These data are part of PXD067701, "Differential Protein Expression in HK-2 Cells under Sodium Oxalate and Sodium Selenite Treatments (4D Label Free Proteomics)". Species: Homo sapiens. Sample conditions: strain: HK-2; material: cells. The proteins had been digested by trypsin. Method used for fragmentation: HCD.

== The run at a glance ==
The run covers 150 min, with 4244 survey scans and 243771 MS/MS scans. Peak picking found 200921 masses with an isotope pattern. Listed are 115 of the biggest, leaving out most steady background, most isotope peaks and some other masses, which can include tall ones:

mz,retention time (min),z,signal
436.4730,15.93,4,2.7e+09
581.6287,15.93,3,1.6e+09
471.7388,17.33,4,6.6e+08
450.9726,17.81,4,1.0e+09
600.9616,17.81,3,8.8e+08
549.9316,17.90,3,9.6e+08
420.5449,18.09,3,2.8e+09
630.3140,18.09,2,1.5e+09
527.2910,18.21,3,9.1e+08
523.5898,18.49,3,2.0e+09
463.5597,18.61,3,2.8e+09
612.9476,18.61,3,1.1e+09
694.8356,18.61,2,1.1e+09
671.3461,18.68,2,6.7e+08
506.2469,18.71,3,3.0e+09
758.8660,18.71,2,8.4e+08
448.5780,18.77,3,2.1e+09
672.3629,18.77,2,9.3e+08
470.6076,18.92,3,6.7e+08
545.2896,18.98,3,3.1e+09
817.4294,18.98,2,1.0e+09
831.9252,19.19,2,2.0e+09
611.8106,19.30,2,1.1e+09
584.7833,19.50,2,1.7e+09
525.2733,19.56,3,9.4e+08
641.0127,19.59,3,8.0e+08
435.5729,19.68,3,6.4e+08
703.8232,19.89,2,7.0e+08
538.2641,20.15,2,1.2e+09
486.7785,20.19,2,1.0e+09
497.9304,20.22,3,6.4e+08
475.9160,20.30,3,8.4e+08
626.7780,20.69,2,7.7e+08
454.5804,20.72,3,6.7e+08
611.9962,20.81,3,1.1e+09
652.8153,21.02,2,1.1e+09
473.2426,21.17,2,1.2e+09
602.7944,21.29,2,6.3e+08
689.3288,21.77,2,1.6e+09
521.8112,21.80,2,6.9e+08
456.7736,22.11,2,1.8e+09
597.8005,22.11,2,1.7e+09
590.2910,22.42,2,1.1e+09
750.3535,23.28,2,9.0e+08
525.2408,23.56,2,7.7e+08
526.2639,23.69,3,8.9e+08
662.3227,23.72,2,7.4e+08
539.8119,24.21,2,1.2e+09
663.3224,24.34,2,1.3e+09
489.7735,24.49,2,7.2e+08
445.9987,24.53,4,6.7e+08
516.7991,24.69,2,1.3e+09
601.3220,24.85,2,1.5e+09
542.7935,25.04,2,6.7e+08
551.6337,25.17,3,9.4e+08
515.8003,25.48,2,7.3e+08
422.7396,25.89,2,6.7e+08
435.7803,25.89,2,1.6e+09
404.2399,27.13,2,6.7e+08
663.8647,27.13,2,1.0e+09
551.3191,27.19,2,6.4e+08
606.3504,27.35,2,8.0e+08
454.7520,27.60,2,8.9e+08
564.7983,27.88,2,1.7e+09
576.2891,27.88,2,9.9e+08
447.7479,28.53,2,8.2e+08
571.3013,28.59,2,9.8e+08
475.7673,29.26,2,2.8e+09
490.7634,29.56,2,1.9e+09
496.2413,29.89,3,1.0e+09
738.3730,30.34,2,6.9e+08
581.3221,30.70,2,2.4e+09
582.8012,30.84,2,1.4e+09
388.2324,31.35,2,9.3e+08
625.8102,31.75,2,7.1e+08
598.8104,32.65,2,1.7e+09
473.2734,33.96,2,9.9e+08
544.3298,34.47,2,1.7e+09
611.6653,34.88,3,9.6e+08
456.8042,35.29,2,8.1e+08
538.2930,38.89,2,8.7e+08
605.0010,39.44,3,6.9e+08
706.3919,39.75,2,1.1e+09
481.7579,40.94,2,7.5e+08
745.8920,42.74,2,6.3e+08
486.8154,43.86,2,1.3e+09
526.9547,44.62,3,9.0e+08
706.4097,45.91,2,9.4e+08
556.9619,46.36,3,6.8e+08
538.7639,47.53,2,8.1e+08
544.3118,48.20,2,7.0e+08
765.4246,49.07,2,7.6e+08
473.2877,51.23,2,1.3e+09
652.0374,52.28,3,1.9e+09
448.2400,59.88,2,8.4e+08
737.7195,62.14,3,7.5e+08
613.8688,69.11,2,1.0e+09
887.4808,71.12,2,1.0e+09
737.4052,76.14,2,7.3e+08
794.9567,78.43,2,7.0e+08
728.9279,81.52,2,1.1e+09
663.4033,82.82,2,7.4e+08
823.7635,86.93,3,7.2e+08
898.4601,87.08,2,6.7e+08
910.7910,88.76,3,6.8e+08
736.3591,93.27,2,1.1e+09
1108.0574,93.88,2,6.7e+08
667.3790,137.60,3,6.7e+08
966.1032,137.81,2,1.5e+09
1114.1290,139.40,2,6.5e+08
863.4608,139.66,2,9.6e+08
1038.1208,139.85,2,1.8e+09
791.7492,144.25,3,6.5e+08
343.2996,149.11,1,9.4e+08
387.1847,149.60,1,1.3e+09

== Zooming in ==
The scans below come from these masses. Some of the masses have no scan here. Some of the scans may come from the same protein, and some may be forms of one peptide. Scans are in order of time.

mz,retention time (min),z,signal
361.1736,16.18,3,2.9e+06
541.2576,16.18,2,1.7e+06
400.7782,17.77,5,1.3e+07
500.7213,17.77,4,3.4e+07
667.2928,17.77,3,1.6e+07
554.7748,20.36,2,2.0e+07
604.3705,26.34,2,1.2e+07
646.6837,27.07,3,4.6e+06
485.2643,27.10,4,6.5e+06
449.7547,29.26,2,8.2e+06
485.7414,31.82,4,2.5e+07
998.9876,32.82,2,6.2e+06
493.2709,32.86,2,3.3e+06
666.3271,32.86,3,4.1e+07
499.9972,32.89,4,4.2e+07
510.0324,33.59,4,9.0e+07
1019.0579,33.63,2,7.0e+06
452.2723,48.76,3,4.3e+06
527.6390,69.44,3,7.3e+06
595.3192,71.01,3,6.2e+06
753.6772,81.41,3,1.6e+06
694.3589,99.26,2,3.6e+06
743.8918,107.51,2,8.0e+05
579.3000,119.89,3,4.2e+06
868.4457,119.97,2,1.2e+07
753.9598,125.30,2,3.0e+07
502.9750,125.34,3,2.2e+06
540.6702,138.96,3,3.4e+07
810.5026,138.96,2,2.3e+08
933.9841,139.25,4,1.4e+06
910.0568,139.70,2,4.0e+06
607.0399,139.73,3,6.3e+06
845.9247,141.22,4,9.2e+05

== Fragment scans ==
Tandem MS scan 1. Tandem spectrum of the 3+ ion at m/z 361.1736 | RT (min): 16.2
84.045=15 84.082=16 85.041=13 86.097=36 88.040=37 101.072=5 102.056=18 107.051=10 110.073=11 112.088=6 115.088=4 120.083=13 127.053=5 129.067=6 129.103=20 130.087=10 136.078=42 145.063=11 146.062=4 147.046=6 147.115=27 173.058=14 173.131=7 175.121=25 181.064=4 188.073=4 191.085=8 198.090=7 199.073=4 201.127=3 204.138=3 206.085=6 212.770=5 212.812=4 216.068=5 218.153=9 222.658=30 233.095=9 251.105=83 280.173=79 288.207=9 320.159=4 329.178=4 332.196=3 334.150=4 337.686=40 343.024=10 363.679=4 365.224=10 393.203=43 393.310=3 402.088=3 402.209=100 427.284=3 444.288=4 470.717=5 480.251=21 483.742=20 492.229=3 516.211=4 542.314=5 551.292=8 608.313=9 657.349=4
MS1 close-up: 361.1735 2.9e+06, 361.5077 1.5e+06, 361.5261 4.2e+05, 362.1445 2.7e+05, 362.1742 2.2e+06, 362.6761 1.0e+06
Interpretation: DYEDDRLR (almost certain, 99%)
Assigned peaks: 402.209 is y(6)^2, 251.105 is a(2), 280.173 is y(4)^2, 393.203 is y(6)-H2O^2, 136.078 is Imm-Y, 337.686 is y(5)^2, 88.040 is a(1), 86.097 is Imm-L/I, 222.658 is y(3)^2, 175.121 is y(1), 483.742 is y(7)^2, 102.056 is Imm-E, 84.045 is Imm-E-H2O, 288.207 is y(2), 112.088 is Imm-R-NH3, 542.314 is y(4)-NH3, 516.211 is int(EDDR), 427.284 is y(3)-NH3

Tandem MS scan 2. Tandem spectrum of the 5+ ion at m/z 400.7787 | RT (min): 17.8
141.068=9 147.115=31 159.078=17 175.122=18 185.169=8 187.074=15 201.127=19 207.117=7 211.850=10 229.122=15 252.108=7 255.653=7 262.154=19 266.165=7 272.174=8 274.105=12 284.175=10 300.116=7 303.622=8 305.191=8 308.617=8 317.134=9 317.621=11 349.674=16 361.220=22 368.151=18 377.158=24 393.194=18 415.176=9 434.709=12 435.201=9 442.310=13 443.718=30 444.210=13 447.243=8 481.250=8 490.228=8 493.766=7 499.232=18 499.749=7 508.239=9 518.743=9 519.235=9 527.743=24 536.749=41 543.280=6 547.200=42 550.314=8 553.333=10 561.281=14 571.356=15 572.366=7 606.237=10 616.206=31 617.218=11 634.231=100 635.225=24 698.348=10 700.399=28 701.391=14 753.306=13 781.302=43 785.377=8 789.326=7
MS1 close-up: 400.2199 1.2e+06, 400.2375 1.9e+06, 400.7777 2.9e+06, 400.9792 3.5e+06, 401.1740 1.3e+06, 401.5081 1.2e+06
Interpretation: C[Carbamidomethyl]RDDSFFGETSHNYHK (almost certain, 99%)
Assigned peaks: 634.231 is b(5), 781.302 is b(6), 547.200 is b(4), 536.749 is y(9)^2, 147.115 is y(1), 443.718 is y(7)^2, 527.743 is y(9)-H2O^2, 393.194 is y(6)^2, 499.232 is y(8)-H2O^2, 159.078 is int(GE-CO), 349.674 is y(5)^2, 187.074 is int(GE), 561.281 is y(4), 753.306 is a(6), 434.709 is y(7)-H2O^2, 274.105 is b(4)^2, 317.621 is b(5)^2, 284.175 is y(2), 698.348 is y(5), 606.237 is a(5), 508.239 is y(8)^2, 415.176 is int(HNY), 435.201 is y(7)-NH3^2, 447.243 is y(3), 785.377 is y(6), 308.617 is b(5)-H2O^2, 300.116 is b(2)-NH3, 266.165 is y(2)-H2O

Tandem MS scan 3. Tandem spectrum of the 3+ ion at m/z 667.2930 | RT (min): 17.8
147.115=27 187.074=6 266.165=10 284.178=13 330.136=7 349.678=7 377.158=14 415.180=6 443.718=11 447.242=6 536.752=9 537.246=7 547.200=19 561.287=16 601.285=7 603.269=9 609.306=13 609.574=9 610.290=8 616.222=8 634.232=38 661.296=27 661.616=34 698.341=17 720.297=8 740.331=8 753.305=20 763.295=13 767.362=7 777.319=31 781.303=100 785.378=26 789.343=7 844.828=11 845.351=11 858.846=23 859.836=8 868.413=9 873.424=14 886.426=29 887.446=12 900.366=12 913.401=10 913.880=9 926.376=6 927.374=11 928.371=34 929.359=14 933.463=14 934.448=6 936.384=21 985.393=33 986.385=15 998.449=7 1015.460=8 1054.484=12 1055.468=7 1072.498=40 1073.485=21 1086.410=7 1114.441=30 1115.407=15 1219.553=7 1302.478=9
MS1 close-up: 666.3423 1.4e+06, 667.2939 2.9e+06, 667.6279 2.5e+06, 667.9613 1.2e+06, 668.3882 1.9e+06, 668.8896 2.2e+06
Same neutral mass as scan 2, at another charge and at about the same time. Shared peaks include that scan's y(2), y(3), y(4), y(5), y(5)^2, y(6), y(7)^2 and y(9)^2.
Interpretation: C[Carbamidomethyl]RDDSFFGETSHNYHK (almost certain, 99%)
Assigned peaks: 781.303 is b(6), 1072.498 is y(9), 634.232 is b(5), 661.616 is precursor-NH3^3, 928.371 is b(7), 985.393 is b(8), 777.319 is b(13)^2, 1114.441 is b(9), 886.426 is y(7), 661.296 is precursor-H2O^3, 147.115 is y(1), 785.378 is y(6), 858.846 is b(14)^2, 753.305 is a(6), 547.200 is b(4), 698.341 is y(5), 561.287 is y(4), 763.295 is b(6)-H2O, 284.178 is y(2), 1054.484 is y(9)-H2O, 927.374 is b(15)^2, 443.718 is y(7)^2, 266.165 is y(2)-H2O, 536.752 is y(9)^2, 868.413 is y(7)-H2O, 610.290 is y(10)^2, 616.222 is b(5)-H2O, 1015.460 is y(8), 720.297 is b(12)^2, 601.285 is y(10)-H2O^2, 767.362 is y(6)-H2O, 1219.553 is y(10), 349.678 is y(5)^2, 1055.468 is y(9)-NH3, 998.449 is y(8)-NH3, 415.180 is int(HNY), 187.074 is int(GE), 447.242 is y(3)

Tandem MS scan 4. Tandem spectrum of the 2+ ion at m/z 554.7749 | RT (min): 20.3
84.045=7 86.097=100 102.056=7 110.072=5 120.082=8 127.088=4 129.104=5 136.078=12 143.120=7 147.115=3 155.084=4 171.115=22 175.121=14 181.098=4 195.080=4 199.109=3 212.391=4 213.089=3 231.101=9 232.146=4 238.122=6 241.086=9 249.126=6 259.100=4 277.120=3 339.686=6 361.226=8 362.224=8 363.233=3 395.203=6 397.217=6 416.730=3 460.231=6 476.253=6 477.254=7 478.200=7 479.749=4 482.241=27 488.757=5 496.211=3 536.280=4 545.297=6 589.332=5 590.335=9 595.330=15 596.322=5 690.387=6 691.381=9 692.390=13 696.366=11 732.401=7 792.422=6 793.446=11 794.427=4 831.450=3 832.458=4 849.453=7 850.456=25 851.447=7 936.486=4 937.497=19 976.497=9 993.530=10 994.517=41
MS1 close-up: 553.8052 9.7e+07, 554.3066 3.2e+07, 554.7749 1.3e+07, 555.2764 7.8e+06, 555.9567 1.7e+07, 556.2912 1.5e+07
Interpretation: EEGPTLSYGR (almost certain, 99%)
Assigned peaks: 86.097 is Imm-L/I, 482.241 is y(4), 850.456 is y(8), 171.115 is int(PT-CO), 595.330 is y(5), 175.121 is y(1), 136.078 is Imm-Y, 696.366 is y(6), 231.101 is a(2), 241.086 is b(2)-H2O, 102.056 is a(1), 84.045 is Imm-E-H2O, 339.686 is y(6)-H2O^2, 397.217 is y(7)^2, 395.203 is y(3), 181.098 is int(PT-H2O), 127.088 is int(GP-CO), 155.084 is int(GP), 232.146 is y(2), 496.211 is b(5)-H2O, 416.730 is y(8)-H2O^2, 199.109 is int(PT)

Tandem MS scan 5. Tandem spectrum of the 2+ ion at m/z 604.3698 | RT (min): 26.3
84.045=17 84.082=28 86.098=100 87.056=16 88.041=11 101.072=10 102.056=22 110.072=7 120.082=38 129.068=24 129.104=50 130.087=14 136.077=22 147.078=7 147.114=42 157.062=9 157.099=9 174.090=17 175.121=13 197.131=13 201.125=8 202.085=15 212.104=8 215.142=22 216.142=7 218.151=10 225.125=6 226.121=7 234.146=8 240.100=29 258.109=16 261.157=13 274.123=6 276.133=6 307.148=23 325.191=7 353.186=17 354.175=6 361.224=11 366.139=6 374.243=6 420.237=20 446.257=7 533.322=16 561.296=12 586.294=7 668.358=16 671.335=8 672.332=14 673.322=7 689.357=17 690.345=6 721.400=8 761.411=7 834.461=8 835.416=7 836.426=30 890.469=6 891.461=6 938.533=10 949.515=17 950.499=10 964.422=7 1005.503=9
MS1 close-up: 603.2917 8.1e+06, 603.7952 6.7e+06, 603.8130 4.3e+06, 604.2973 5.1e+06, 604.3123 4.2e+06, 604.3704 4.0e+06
Interpretation: GVISNHLILNK (more likely than not, 75%); other (less likely, 25%)
Assigned peaks: 86.098 is Imm-L/I, 129.104 is a(2), 147.114 is y(1), 84.082 is Imm-K-NH3, 87.056 is Imm-N, 130.087 is y(1)-NH3, 261.157 is y(2), 938.533 is y(8), 157.099 is b(2), 721.400 is b(7), 110.072 is Imm-H, 374.243 is y(3)

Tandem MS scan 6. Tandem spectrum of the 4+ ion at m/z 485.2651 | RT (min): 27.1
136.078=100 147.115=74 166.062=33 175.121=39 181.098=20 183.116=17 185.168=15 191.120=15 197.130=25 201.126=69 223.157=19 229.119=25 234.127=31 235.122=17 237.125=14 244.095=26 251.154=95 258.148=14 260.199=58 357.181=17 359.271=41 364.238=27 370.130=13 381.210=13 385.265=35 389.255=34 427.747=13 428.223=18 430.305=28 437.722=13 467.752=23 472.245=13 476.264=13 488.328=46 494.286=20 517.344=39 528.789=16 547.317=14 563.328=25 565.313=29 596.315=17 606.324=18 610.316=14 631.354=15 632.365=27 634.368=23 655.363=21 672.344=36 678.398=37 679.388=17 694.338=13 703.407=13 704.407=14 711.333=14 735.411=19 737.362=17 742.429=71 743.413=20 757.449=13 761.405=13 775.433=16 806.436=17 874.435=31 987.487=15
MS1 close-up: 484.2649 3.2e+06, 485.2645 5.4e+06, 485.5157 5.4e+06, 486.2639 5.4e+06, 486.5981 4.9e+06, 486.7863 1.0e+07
Interpretation: IHLSNLPHSGYSDSAVLK (almost certain, 99%)
Assigned peaks: 136.078 is Imm-Y, 251.154 is b(2), 147.115 is y(1), 260.199 is y(2), 359.271 is y(3), 517.344 is y(5), 678.398 is b(6), 565.313 is b(5), 430.305 is y(4), 364.238 is b(3), 632.365 is y(6), 223.157 is a(2), 528.789 is b(10)^2, 258.148 is int(SAV), 610.316 is b(11)^2, 711.333 is b(13)^2, 757.449 is b(7)-H2O

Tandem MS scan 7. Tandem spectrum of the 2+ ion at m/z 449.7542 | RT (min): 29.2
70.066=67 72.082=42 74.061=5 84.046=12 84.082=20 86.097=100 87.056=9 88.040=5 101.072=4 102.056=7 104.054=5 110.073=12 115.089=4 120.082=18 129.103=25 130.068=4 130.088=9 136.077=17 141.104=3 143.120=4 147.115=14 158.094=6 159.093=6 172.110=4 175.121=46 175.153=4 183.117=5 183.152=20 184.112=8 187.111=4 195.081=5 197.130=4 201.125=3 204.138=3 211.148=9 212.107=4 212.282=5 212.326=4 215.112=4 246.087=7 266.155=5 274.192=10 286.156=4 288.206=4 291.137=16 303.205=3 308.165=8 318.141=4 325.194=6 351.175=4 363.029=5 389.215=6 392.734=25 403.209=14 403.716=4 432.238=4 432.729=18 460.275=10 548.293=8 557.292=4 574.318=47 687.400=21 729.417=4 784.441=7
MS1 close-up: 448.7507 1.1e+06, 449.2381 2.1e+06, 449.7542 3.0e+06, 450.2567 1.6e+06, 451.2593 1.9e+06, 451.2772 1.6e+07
Interpretation: NPINWVR (almost certain, 99%)
Assigned peaks: 86.097 is Imm-L/I, 70.066 is Imm-P, 574.318 is y(4), 175.121 is y(1), 72.082 is Imm-V, 392.734 is y(6)^2, 687.400 is y(5), 183.152 is int(PI-CO), 274.192 is y(2), 460.275 is y(3), 87.056 is a(1), 211.148 is int(PI), 308.165 is b(3)-NH3, 184.112 is a(2), 784.441 is y(6), 158.094 is y(1)-NH3, 159.093 is Imm-W, 325.194 is b(3), 195.081 is b(2)-NH3, 212.107 is b(2), 557.292 is y(4)-NH3

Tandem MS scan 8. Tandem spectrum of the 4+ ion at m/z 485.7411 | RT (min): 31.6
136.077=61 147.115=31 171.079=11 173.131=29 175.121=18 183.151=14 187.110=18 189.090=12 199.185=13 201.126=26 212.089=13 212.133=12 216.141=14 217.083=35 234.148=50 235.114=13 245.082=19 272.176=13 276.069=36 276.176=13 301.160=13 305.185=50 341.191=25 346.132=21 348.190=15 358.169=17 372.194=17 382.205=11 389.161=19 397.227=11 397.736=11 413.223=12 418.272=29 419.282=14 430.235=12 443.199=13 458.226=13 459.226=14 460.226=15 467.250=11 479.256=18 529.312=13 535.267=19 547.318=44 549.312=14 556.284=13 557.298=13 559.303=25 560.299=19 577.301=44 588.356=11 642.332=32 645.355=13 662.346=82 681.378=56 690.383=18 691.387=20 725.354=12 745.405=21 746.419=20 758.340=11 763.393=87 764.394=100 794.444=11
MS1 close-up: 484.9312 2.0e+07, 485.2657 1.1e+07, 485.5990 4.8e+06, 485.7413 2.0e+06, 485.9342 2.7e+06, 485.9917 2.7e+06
Interpretation: YPHLC[Carbamidomethyl]SIC[Carbamidomethyl]DLPVHSNK (more likely than not, 80%); other (less likely, 20%)
Assigned peaks: 136.077 is Imm-Y, 681.378 is y(6), 147.115 is y(1), 341.191 is y(6)^2, 535.267 is y(9)^2, 348.190 is y(3), 758.340 is b(6), 397.736 is y(7)^2, 467.250 is y(4)-H2O

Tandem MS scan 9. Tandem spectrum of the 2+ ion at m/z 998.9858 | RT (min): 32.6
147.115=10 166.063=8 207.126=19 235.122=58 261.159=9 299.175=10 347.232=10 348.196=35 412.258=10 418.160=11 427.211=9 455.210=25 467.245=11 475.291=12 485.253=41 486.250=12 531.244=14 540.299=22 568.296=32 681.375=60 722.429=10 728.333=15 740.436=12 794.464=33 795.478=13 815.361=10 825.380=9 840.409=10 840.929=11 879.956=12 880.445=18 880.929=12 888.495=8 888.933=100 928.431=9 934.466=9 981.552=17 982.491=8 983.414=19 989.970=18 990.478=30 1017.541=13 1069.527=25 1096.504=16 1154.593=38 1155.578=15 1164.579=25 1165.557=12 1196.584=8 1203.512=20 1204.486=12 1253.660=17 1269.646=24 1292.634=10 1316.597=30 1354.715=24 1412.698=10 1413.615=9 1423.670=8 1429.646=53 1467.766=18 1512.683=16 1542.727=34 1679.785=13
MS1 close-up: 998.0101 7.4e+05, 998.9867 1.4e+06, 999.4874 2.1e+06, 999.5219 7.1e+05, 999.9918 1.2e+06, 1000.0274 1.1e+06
Interpretation: GYPHLC[Carbamidomethyl]SIC[Carbamidomethyl]DLPVHSNK (almost certain, 99%)
Assigned peaks: 888.933 is y(15)^2, 681.375 is y(6), 235.122 is int(PH), 1429.646 is y(12), 485.253 is y(4), 348.196 is y(3), 1542.727 is y(13), 794.464 is y(7), 568.296 is b(5), 1316.597 is b(11), 990.478 is precursor-NH3^2, 1164.579 is y(10)-H2O, 1069.527 is y(9), 455.210 is b(4), 1269.646 is y(11), 540.299 is a(5), 1203.512 is b(10), 207.126 is int(PH-CO), 880.445 is y(15)-NH3^2, 989.970 is precursor-H2O^2, 1512.683 is b(13), 728.333 is b(6), 1679.785 is y(14), 1165.557 is y(10)-NH3, 467.245 is y(4)-H2O, 147.115 is y(1), 840.409 is y(14)^2, 815.361 is b(7), 825.380 is b(14)^2, 928.431 is b(8), 261.159 is y(2), 427.211 is a(4), 1413.615 is b(12)
Probable second peptide in the scan: SSENILTVHEQANVESLK (2+, m/z 999.52): 347.232 is y(3), 418.160 is b(4), 531.244 is b(5), 888.495 is y(8), 1154.593 is y(10), 1253.660 is y(11), 1354.715 is y(12)

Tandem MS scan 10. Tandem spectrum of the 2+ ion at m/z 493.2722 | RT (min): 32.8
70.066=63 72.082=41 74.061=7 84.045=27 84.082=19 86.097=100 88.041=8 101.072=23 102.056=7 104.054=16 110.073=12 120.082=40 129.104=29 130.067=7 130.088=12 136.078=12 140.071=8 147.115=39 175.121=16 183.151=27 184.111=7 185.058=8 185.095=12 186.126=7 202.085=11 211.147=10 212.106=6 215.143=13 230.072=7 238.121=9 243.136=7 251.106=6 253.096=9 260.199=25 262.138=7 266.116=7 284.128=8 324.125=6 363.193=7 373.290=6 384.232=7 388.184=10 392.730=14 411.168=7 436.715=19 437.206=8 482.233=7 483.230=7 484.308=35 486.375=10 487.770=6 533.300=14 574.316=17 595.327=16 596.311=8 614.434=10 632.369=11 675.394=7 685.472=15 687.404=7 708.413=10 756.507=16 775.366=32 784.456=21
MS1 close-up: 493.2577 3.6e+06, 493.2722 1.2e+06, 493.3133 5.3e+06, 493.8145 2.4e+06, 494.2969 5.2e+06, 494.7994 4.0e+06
Against scan 7, the neutral mass is about 87.04 Da heavier. Recurring here: that scan's y(1), y(4), y(5), y(6) and y(6)^2.
Interpretation: SNPINWVR (about even, 60%); other (about even, 40%)
Assigned peaks: 86.097 is Imm-L/I, 70.066 is Imm-P, 72.082 is Imm-V, 784.456 is y(6), 574.316 is y(4), 175.121 is y(1), 392.730 is y(6)^2, 202.085 is b(2), 185.058 is b(2)-NH3, 687.404 is y(5)

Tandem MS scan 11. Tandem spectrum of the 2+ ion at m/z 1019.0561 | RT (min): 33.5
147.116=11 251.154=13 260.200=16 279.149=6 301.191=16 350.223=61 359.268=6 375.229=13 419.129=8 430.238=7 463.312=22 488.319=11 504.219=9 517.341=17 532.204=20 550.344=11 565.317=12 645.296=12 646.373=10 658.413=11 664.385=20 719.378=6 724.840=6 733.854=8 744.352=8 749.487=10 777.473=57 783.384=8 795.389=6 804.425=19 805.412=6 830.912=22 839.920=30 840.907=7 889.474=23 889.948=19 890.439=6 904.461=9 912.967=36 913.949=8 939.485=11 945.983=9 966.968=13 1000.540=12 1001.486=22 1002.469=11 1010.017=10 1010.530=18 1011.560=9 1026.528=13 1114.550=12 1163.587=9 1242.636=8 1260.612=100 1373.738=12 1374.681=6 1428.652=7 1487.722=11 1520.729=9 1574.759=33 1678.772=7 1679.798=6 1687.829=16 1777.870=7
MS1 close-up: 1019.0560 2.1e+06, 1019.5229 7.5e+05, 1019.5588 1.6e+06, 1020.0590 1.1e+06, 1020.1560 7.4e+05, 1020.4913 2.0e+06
Compared with scan 6, the neutral mass is about 99.07 Da heavier. Shared peaks include that scan's y(1), y(2), y(3) and y(5). Moved by the same mass: that scan's b(2) to 350.223 (b(3) here), b(3) to 463.312 (b(4) here), b(5) to 664.385 (b(6) here), b(6) to 777.473 (b(7) here).
Interpretation: VIHLSNLPHSGYSDSAVLK (almost certain, 99%)
Assigned peaks: 1260.612 is y(12), 350.223 is b(3), 777.473 is b(7), 912.967 is y(17)^2, 1574.759 is y(15), 839.920 is b(16)^2, 463.312 is b(4), 830.912 is b(16)-H2O^2, 664.385 is b(6), 1010.530 is precursor-NH3^2, 517.341 is y(5), 260.200 is y(2), 1026.528 is y(10), 251.154 is int(IH), 1373.738 is y(13), 1487.722 is y(14), 939.485 is y(9), 550.344 is b(5), 147.116 is y(1), 1010.017 is precursor-H2O^2, 646.373 is b(6)-H2O, 1163.587 is y(11), 1520.729 is b(14), 904.461 is y(17)-NH3^2, 945.983 is b(18)^2, 1011.560 is b(9), 1242.636 is y(12)-H2O, 1777.870 is b(17), 359.268 is y(3), 795.389 is b(15)-H2O^2

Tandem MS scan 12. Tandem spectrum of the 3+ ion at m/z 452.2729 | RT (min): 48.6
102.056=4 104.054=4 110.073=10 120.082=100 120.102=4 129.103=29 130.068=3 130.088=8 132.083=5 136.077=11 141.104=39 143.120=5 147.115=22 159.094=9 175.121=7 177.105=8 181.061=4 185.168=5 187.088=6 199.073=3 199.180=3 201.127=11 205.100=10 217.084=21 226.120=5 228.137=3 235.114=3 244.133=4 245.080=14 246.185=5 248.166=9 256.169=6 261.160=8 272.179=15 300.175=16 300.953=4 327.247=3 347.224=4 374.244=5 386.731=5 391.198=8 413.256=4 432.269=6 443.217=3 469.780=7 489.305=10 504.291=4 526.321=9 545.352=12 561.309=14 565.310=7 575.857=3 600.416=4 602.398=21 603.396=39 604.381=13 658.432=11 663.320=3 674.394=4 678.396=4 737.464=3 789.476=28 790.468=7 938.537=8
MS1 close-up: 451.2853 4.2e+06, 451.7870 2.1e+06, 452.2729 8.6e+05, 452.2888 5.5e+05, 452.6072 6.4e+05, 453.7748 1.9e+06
Interpretation: FGVISNHLILNK (almost certain, 99%)
Assigned peaks: 120.082 is Imm-F, 129.103 is y(1)-H2O, 147.115 is y(1), 205.100 is b(2), 110.073 is Imm-H, 526.321 is y(9)^2, 261.160 is y(2), 130.088 is y(1)-NH3, 938.537 is y(8), 177.105 is a(2), 469.780 is y(8)^2, 187.088 is b(2)-H2O, 374.244 is y(3), 244.133 is y(2)-NH3, 600.416 is y(5), 504.291 is b(5), 575.857 is y(10)^2, 737.464 is y(6)

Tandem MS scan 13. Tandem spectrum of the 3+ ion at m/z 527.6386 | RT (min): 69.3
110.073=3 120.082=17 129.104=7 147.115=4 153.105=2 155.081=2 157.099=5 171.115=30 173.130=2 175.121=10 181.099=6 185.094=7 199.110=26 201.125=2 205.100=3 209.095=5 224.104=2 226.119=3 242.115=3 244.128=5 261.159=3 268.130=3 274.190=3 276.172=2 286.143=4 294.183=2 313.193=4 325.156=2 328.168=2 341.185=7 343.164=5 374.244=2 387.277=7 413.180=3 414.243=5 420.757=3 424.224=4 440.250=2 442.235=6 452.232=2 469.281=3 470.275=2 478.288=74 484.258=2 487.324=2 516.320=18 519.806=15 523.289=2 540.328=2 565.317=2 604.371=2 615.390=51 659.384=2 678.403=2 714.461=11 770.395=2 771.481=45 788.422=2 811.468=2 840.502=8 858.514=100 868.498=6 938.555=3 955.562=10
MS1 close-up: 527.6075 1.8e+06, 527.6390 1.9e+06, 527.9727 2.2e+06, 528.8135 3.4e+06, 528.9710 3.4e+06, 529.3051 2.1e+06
Against scan 12, the neutral mass is about 226.10 Da heavier. Shared peaks include scan 12's y(1), y(2), y(3) and y(8).
Interpretation: EPFGVISNHLILNK (more likely than not, 75%); other (less likely, 25%)
Assigned peaks: 199.110 is a(2), 120.082 is Imm-F, 129.104 is y(1)-H2O, 209.095 is b(2)-H2O, 147.115 is y(1), 110.073 is Imm-H, 938.555 is y(8), 261.159 is y(2), 604.371 is y(11)^2, 374.244 is y(3), 487.324 is y(4)

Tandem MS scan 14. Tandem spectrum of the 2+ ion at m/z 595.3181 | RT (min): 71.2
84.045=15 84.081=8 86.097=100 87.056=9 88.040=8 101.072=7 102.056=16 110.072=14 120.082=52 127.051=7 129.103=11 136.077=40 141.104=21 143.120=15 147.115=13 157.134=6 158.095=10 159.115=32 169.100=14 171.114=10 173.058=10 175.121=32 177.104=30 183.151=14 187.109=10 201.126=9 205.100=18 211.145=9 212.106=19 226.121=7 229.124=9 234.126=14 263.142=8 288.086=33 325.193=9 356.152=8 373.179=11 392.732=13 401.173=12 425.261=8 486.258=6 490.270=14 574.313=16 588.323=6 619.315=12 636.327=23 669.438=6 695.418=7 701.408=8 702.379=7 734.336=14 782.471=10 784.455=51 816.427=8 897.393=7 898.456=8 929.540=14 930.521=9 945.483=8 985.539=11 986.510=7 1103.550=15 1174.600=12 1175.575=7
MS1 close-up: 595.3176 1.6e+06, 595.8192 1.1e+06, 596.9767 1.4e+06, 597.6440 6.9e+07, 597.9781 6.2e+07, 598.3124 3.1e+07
Interpretation: GFSNPINWVR (about even, 50%); other (about even, 50%)
Assigned peaks: 86.097 is Imm-L/I, 120.082 is Imm-F, 784.455 is y(6), 175.121 is y(1), 177.104 is a(2), 205.100 is b(2), 574.313 is y(4), 392.732 is y(6)^2, 985.539 is y(8), 158.095 is y(1)-NH3, 325.193 is int(NPI), 87.056 is Imm-N

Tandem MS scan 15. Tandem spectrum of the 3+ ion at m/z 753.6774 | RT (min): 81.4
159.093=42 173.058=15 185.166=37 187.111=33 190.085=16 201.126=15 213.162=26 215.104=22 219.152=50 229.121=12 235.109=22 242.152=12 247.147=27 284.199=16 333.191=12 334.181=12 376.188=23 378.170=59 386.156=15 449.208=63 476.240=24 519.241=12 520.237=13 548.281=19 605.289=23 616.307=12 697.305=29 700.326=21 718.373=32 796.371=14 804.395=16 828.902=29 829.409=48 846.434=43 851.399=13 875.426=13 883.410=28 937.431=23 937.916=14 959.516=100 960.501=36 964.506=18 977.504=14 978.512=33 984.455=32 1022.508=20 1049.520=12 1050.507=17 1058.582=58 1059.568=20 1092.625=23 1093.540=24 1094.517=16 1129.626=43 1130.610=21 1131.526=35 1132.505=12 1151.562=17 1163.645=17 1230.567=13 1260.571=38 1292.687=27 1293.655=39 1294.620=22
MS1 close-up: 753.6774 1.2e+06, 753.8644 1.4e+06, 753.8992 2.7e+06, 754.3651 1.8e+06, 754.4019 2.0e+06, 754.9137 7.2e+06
Interpretation: C[Carbamidomethyl]PQGC[Carbamidomethyl]PESLHELMNLC[Carbamidomethyl]WK (about even, 50%); other (about even, 50%)
Assigned peaks: 829.409 is y(13)^2 13C, 159.093 is Imm-W, 828.902 is y(13)^2, 1093.540 is y(8), 937.431 is y(15)^2, 700.326 is y(17)^3, 386.156 is b(3), 1230.567 is y(9), 851.399 is y(6), 333.191 is y(2)

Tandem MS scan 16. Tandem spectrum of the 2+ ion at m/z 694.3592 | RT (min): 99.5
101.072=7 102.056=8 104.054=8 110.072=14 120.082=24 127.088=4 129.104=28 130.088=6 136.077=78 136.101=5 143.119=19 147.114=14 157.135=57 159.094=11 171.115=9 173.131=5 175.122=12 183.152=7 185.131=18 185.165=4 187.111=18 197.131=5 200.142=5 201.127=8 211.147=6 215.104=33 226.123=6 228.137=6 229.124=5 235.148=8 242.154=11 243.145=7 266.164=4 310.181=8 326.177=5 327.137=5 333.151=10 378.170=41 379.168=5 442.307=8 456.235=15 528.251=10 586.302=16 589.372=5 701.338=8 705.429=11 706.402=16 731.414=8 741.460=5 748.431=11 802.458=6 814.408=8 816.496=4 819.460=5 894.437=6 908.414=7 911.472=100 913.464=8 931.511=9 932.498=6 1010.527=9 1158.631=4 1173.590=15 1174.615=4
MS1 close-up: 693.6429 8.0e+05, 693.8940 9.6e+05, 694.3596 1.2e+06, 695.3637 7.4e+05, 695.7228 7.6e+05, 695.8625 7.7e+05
Interpretation: DVYVPLDFYTR (almost certain, 99%)
Assigned peaks: 911.472 is y(7), 136.077 is Imm-Y, 378.170 is b(3), 215.104 is b(2), 120.082 is Imm-F, 187.111 is a(2), 586.302 is y(4), 456.235 is y(7)^2, 1173.590 is y(9), 175.122 is y(1), 1010.527 is y(8), 701.338 is y(5), 814.408 is y(6), 183.152 is int(PL-CO), 211.147 is int(PL), 894.437 is y(7)-NH3, 197.131 is int(VP)

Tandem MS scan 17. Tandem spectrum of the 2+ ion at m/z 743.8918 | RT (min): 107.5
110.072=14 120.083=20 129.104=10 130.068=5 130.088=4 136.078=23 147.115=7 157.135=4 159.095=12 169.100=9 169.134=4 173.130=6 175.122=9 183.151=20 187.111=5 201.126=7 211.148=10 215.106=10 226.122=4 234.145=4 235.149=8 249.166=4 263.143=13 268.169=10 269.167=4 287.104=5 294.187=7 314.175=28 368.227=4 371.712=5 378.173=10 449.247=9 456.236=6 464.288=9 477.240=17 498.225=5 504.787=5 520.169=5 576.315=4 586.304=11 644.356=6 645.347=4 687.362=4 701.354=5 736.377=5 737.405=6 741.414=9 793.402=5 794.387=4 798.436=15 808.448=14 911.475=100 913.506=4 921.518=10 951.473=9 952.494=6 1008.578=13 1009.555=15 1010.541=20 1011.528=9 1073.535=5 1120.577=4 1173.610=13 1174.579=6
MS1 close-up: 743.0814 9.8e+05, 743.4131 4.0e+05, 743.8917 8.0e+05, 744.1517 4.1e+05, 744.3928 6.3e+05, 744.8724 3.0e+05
Compared with scan 16, this peptide measures about 99.07 Da heavier. Recurring here: that scan's y(1), y(4), y(7), y(7)^2, y(8) and y(9). Moved by the same mass: scan 16's b(2) to 314.175 (b(3) here), b(3) to 477.240 (b(4) here).
Interpretation: VDVYVPLDFYTR (almost certain, 99%)
Assigned peaks: 911.475 is y(7), 314.175 is b(3), 136.078 is Imm-Y, 183.151 is int(PL-CO), 1010.541 is y(8), 120.083 is Imm-F, 477.240 is b(4), 1173.610 is y(9), 263.143 is int(VY), 586.304 is y(4), 378.173 is int(DVY), 215.106 is b(2), 211.148 is int(PL), 175.122 is y(1), 449.247 is a(4), 235.149 is int(VY-CO), 456.236 is y(7)^2, 187.111 is a(2), 576.315 is b(5)

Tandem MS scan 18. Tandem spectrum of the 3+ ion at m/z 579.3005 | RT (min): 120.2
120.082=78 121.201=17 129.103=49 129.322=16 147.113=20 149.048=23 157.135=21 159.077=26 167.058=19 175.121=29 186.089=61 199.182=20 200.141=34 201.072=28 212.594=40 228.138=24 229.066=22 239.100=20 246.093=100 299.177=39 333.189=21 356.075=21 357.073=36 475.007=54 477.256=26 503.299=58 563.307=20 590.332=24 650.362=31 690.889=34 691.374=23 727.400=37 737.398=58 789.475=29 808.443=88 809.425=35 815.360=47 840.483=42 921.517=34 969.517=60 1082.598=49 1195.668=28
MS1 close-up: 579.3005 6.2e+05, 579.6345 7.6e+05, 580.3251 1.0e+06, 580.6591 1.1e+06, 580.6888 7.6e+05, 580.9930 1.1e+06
Interpretation: DADQASNILASFGLSAR (highly likely, 90%)
Assigned peaks: 808.443 is y(8), 120.082 is Imm-F, 503.299 is y(5), 737.398 is y(7), 815.360 is b(8), 921.517 is y(9), 650.362 is y(6), 175.121 is y(1), 159.077 is a(2), 333.189 is y(3)

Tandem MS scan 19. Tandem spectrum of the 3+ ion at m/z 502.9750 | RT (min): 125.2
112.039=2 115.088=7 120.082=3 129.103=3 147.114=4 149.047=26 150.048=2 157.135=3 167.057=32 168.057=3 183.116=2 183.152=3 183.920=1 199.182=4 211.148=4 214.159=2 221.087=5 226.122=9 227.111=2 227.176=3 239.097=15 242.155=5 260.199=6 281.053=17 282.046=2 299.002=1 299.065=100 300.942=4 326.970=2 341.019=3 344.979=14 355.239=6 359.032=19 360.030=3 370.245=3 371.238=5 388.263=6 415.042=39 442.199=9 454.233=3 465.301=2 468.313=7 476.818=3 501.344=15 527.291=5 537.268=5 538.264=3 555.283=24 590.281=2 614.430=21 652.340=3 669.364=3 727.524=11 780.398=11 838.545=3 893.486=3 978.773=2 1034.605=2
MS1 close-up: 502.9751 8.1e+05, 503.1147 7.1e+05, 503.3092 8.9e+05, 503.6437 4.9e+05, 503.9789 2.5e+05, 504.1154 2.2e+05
Interpretation: TPENLPQILLQLK (almost certain, 99%)
Assigned peaks: 555.283 is b(5), 614.430 is y(5), 501.344 is y(4), 780.398 is b(7), 727.524 is y(6), 442.199 is b(4), 260.199 is y(2), 355.239 is int(QIL), 388.263 is y(3), 537.268 is b(5)-H2O, 527.291 is a(5), 371.238 is y(3)-NH3, 147.114 is y(1), 454.233 is int(PENL), 652.340 is b(6), 129.103 is y(1)-H2O, 538.264 is b(5)-NH3, 476.818 is y(8)^2, 838.545 is y(7)-NH3, 893.486 is b(8)

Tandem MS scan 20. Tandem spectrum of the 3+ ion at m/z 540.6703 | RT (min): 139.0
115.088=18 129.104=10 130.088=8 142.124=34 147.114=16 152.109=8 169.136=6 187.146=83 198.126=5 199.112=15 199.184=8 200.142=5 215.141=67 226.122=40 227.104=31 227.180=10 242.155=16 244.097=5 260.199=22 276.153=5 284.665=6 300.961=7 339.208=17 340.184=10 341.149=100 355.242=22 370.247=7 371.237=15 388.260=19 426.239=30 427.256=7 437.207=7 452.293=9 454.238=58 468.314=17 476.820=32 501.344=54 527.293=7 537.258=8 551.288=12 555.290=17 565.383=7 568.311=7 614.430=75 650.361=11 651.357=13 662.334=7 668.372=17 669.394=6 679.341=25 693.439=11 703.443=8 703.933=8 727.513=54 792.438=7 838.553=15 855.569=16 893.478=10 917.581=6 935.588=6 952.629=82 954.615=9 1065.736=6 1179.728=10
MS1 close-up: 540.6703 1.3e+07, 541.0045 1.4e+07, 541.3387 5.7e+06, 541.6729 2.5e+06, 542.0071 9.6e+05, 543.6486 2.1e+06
Compared with scan 19, the neutral mass is about 113.09 Da heavier. Recurring here: scan 19's y(1), y(2), y(3), y(4), y(5), y(6) and y(8)^2. Moved by the same mass: that scan's b(4) to 555.290 (b(5) here), b(5) to 668.372 (b(6) here), b(7) to 893.478 (b(8) here).
Interpretation: ITPENLPQILLQLK (almost certain, 99%)
Assigned peaks: 341.149 is int(PEN), 187.146 is a(2), 952.629 is y(8), 614.430 is y(5), 215.141 is b(2), 454.238 is int(PENL), 727.513 is y(6), 501.344 is y(4), 226.122 is int(PQ), 476.820 is y(8)^2, 227.104 is int(PE), 260.199 is y(2), 388.260 is y(3), 555.290 is b(5), 339.208 is int(LPQ), 668.372 is b(6), 855.569 is y(7), 242.155 is int(QI), 147.114 is y(1), 838.553 is y(7)-NH3, 371.237 is y(3)-NH3, 199.112 is int(TP), 551.288 is int(PENLP), 650.361 is b(6)-H2O, 693.439 is int(PQILLQ), 129.104 is y(1)-H2O, 227.180 is int(IL), 893.478 is b(8), 452.293 is int(LPQI), 130.088 is y(1)-NH3, 199.184 is int(IL-CO), 370.247 is y(3)-H2O, 935.588 is y(8)-NH3, 198.126 is int(PQ-CO), 244.097 is int(EN)

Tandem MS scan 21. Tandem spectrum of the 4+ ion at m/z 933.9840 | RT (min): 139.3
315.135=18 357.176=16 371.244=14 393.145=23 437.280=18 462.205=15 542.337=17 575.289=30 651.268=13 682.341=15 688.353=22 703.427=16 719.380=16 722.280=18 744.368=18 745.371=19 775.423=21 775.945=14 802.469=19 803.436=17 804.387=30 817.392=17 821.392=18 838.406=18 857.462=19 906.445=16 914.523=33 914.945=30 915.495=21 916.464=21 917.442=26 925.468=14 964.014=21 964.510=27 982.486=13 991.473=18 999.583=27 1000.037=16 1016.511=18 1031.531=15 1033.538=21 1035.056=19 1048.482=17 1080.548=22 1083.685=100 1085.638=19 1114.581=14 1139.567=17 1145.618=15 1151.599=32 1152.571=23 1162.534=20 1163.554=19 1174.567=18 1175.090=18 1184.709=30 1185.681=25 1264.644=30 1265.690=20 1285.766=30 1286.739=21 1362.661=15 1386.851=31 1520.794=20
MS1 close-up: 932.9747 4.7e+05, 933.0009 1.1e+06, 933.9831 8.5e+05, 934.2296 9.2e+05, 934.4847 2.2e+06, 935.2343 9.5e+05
Interpretation: INEAFIEMATTEDAQAAVDYYTTTPALVFGKPVR (highly likely, 90%)
Assigned peaks: 1083.685 is y(10), 1285.766 is y(12), 575.289 is b(5), 1184.709 is y(11), 964.510 is y(17)^2 13C, 688.353 is b(6), 964.014 is y(17)^2, 1035.056 is y(19)^2, 542.337 is y(10)^2, 703.427 is y(6), 357.176 is b(3), 371.244 is y(3)

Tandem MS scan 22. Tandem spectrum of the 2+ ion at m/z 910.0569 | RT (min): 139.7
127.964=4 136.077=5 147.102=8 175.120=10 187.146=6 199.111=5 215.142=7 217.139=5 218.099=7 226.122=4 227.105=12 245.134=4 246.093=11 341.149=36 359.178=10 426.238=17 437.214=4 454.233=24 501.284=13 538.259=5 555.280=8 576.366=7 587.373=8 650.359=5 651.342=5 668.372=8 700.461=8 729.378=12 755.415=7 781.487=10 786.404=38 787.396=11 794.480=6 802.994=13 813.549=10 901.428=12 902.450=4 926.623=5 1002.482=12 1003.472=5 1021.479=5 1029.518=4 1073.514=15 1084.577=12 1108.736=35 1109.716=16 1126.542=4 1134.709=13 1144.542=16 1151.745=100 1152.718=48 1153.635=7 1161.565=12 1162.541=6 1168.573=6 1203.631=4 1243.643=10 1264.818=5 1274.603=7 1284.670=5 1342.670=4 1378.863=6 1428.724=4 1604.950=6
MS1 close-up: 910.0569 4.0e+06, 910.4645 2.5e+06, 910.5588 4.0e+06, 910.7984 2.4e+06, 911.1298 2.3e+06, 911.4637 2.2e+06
Relative to scan 20, this peptide measures about 199.11 Da heavier. Shared peaks include that scan's b(2), b(5) and b(6). Moved by the same mass: scan 20's y(3) to 587.373 (y(4) here), y(4) to 700.461 (y(5) here), y(5) to 813.549 (y(6) here), y(6) to 926.623 (y(7) here), y(8) to 1151.745 (y(9) here).
Interpretation: ITPENLPQILLQLK[Carbamyl]R (highly likely, 85%); other (less likely, 15%)
Assigned peaks: 1151.745 is y(9), 341.149 is int(PEN), 454.233 is int(PENL), 1134.709 is y(9)-NH3, 802.994 is y(13)^2, 813.549 is y(6), 175.120 is y(1), 700.461 is y(5), 587.373 is y(4), 555.280 is b(5), 668.372 is b(6), 215.142 is b(2), 576.366 is y(9)^2, 1378.863 is y(11), 794.480 is y(13)-NH3^2, 187.146 is a(2), 1604.950 is y(13), 1264.818 is y(10), 650.359 is b(6)-H2O, 538.259 is b(5)-NH3, 926.623 is y(7), 651.342 is b(6)-NH3

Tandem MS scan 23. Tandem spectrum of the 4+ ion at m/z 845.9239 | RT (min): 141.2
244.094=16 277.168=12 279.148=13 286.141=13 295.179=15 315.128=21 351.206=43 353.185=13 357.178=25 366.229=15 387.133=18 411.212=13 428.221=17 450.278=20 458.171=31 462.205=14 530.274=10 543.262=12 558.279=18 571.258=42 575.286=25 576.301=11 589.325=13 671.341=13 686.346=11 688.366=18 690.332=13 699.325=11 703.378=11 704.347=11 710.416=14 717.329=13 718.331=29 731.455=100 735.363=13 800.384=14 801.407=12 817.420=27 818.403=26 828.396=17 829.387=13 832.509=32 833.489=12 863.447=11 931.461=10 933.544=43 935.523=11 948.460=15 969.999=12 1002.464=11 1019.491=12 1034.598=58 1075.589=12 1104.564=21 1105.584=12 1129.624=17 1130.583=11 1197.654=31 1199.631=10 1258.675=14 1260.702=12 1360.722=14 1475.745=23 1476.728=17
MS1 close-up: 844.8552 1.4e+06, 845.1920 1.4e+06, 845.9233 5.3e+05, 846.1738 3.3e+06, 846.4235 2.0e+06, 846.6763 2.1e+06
Relative to scan 21, this peptide measures about 352.24 Da lighter. Recurring here: scan 21's b(3), b(5) and b(6). Shifted by that mass: scan 21's y(10) to 731.455 (y(7) here), y(12) to 933.544 (y(9) here).
Interpretation: INEAFIEMATTEDAQAAVDYYTTTPALVFGK (almost certain, 99%)
Assigned peaks: 731.455 is y(7), 1034.598 is y(10), 933.544 is y(9), 351.206 is y(3), 832.509 is y(8), 1197.654 is y(11), 817.420 is b(7), 357.178 is b(3), 575.286 is b(5), 1475.745 is y(13), 450.278 is y(4), 688.366 is b(6), 428.221 is b(4), 244.094 is int(NE), 948.460 is b(8), 366.229 is y(7)^2, 800.384 is b(7)-NH3, 462.205 is int(NEAF), 1360.722 is y(12), 671.341 is b(6)-NH3, 286.141 is int(AVD), 1019.491 is b(9), 1002.464 is b(9)-NH3

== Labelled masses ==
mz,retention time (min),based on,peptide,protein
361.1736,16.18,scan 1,DYEDDRLR,MATR3
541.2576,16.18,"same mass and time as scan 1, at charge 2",DYEDDRLR,MATR3
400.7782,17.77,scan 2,C[Carbamidomethyl]RDDSFFGETSHNYHK,MATR3
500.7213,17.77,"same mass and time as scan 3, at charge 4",C[Carbamidomethyl]RDDSFFGETSHNYHK,MATR3
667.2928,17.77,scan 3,C[Carbamidomethyl]RDDSFFGETSHNYHK,MATR3
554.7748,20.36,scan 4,EEGPTLSYGR,MATR3
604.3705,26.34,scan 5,GVISNHLILNK (uncertain),"MATR3, if the peptide is right"
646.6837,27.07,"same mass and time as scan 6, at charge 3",IHLSNLPHSGYSDSAVLK,MATR3
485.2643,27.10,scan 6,IHLSNLPHSGYSDSAVLK,MATR3
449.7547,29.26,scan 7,NPINWVR,MAIP1
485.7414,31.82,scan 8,YPHLC[Carbamidomethyl]SIC[Carbamidomethyl]DLPVHSNK (uncertain),"MATR3, if the peptide is right"
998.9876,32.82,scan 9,GYPHLC[Carbamidomethyl]SIC[Carbamidomethyl]DLPVHSNK,MATR3
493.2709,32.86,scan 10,SNPINWVR (uncertain),"MAIP1, if the peptide is right"
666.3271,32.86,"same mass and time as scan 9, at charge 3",GYPHLC[Carbamidomethyl]SIC[Carbamidomethyl]DLPVHSNK,MATR3
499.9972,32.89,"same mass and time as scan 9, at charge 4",GYPHLC[Carbamidomethyl]SIC[Carbamidomethyl]DLPVHSNK,MATR3
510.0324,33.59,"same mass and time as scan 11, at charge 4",VIHLSNLPHSGYSDSAVLK,MATR3
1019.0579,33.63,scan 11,VIHLSNLPHSGYSDSAVLK,MATR3
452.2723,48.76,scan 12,FGVISNHLILNK,MATR3
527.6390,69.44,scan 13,EPFGVISNHLILNK (uncertain),"MATR3, if the peptide is right"
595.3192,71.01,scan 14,GFSNPINWVR (only a guess),"MAIP1, if the peptide is right"
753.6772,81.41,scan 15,C[Carbamidomethyl]PQGC[Carbamidomethyl]PESLHELMNLC[Carbamidomethyl]WK (only a guess),"YES1, if the peptide is right"
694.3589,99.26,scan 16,DVYVPLDFYTR,SRSF10
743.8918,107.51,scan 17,VDVYVPLDFYTR,SRSF10
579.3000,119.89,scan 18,DADQASNILASFGLSAR,MATR3
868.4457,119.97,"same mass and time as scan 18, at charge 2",DADQASNILASFGLSAR,MATR3
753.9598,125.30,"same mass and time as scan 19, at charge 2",TPENLPQILLQLK,MATR3
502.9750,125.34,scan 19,TPENLPQILLQLK,MATR3
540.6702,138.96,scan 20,ITPENLPQILLQLK,MATR3
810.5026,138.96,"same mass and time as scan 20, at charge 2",ITPENLPQILLQLK,MATR3
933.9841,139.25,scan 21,INEAFIEMATTEDAQAAVDYYTTTPALVFGKPVR,MATR3
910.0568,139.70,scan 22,ITPENLPQILLQLK[Carbamyl]R,MATR3
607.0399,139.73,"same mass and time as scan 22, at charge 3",ITPENLPQILLQLK[Carbamyl]R,MATR3
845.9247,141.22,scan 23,INEAFIEMATTEDAQAAVDYYTTTPALVFGK,MATR3

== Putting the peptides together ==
- Scans 1, 2, 3, 4, 6, 9, 11, 12, 18, 19, 20, 21, 22 and 23: 13 peptides of Matrin-3 (MATR3, P43243). These scans cover residues 104-120, 133-147, 151-160, 218-225, 230-245, 288-304, 422-467 and 497-515 of its 847 residues. Scans 5, 8 and 13 may belong here too.
- Scans 16 and 17: 2 peptides of Serine/arginine-rich splicing factor 10 (SRSF10, O75494). These scans cover residues 37-48 of its 262 residues.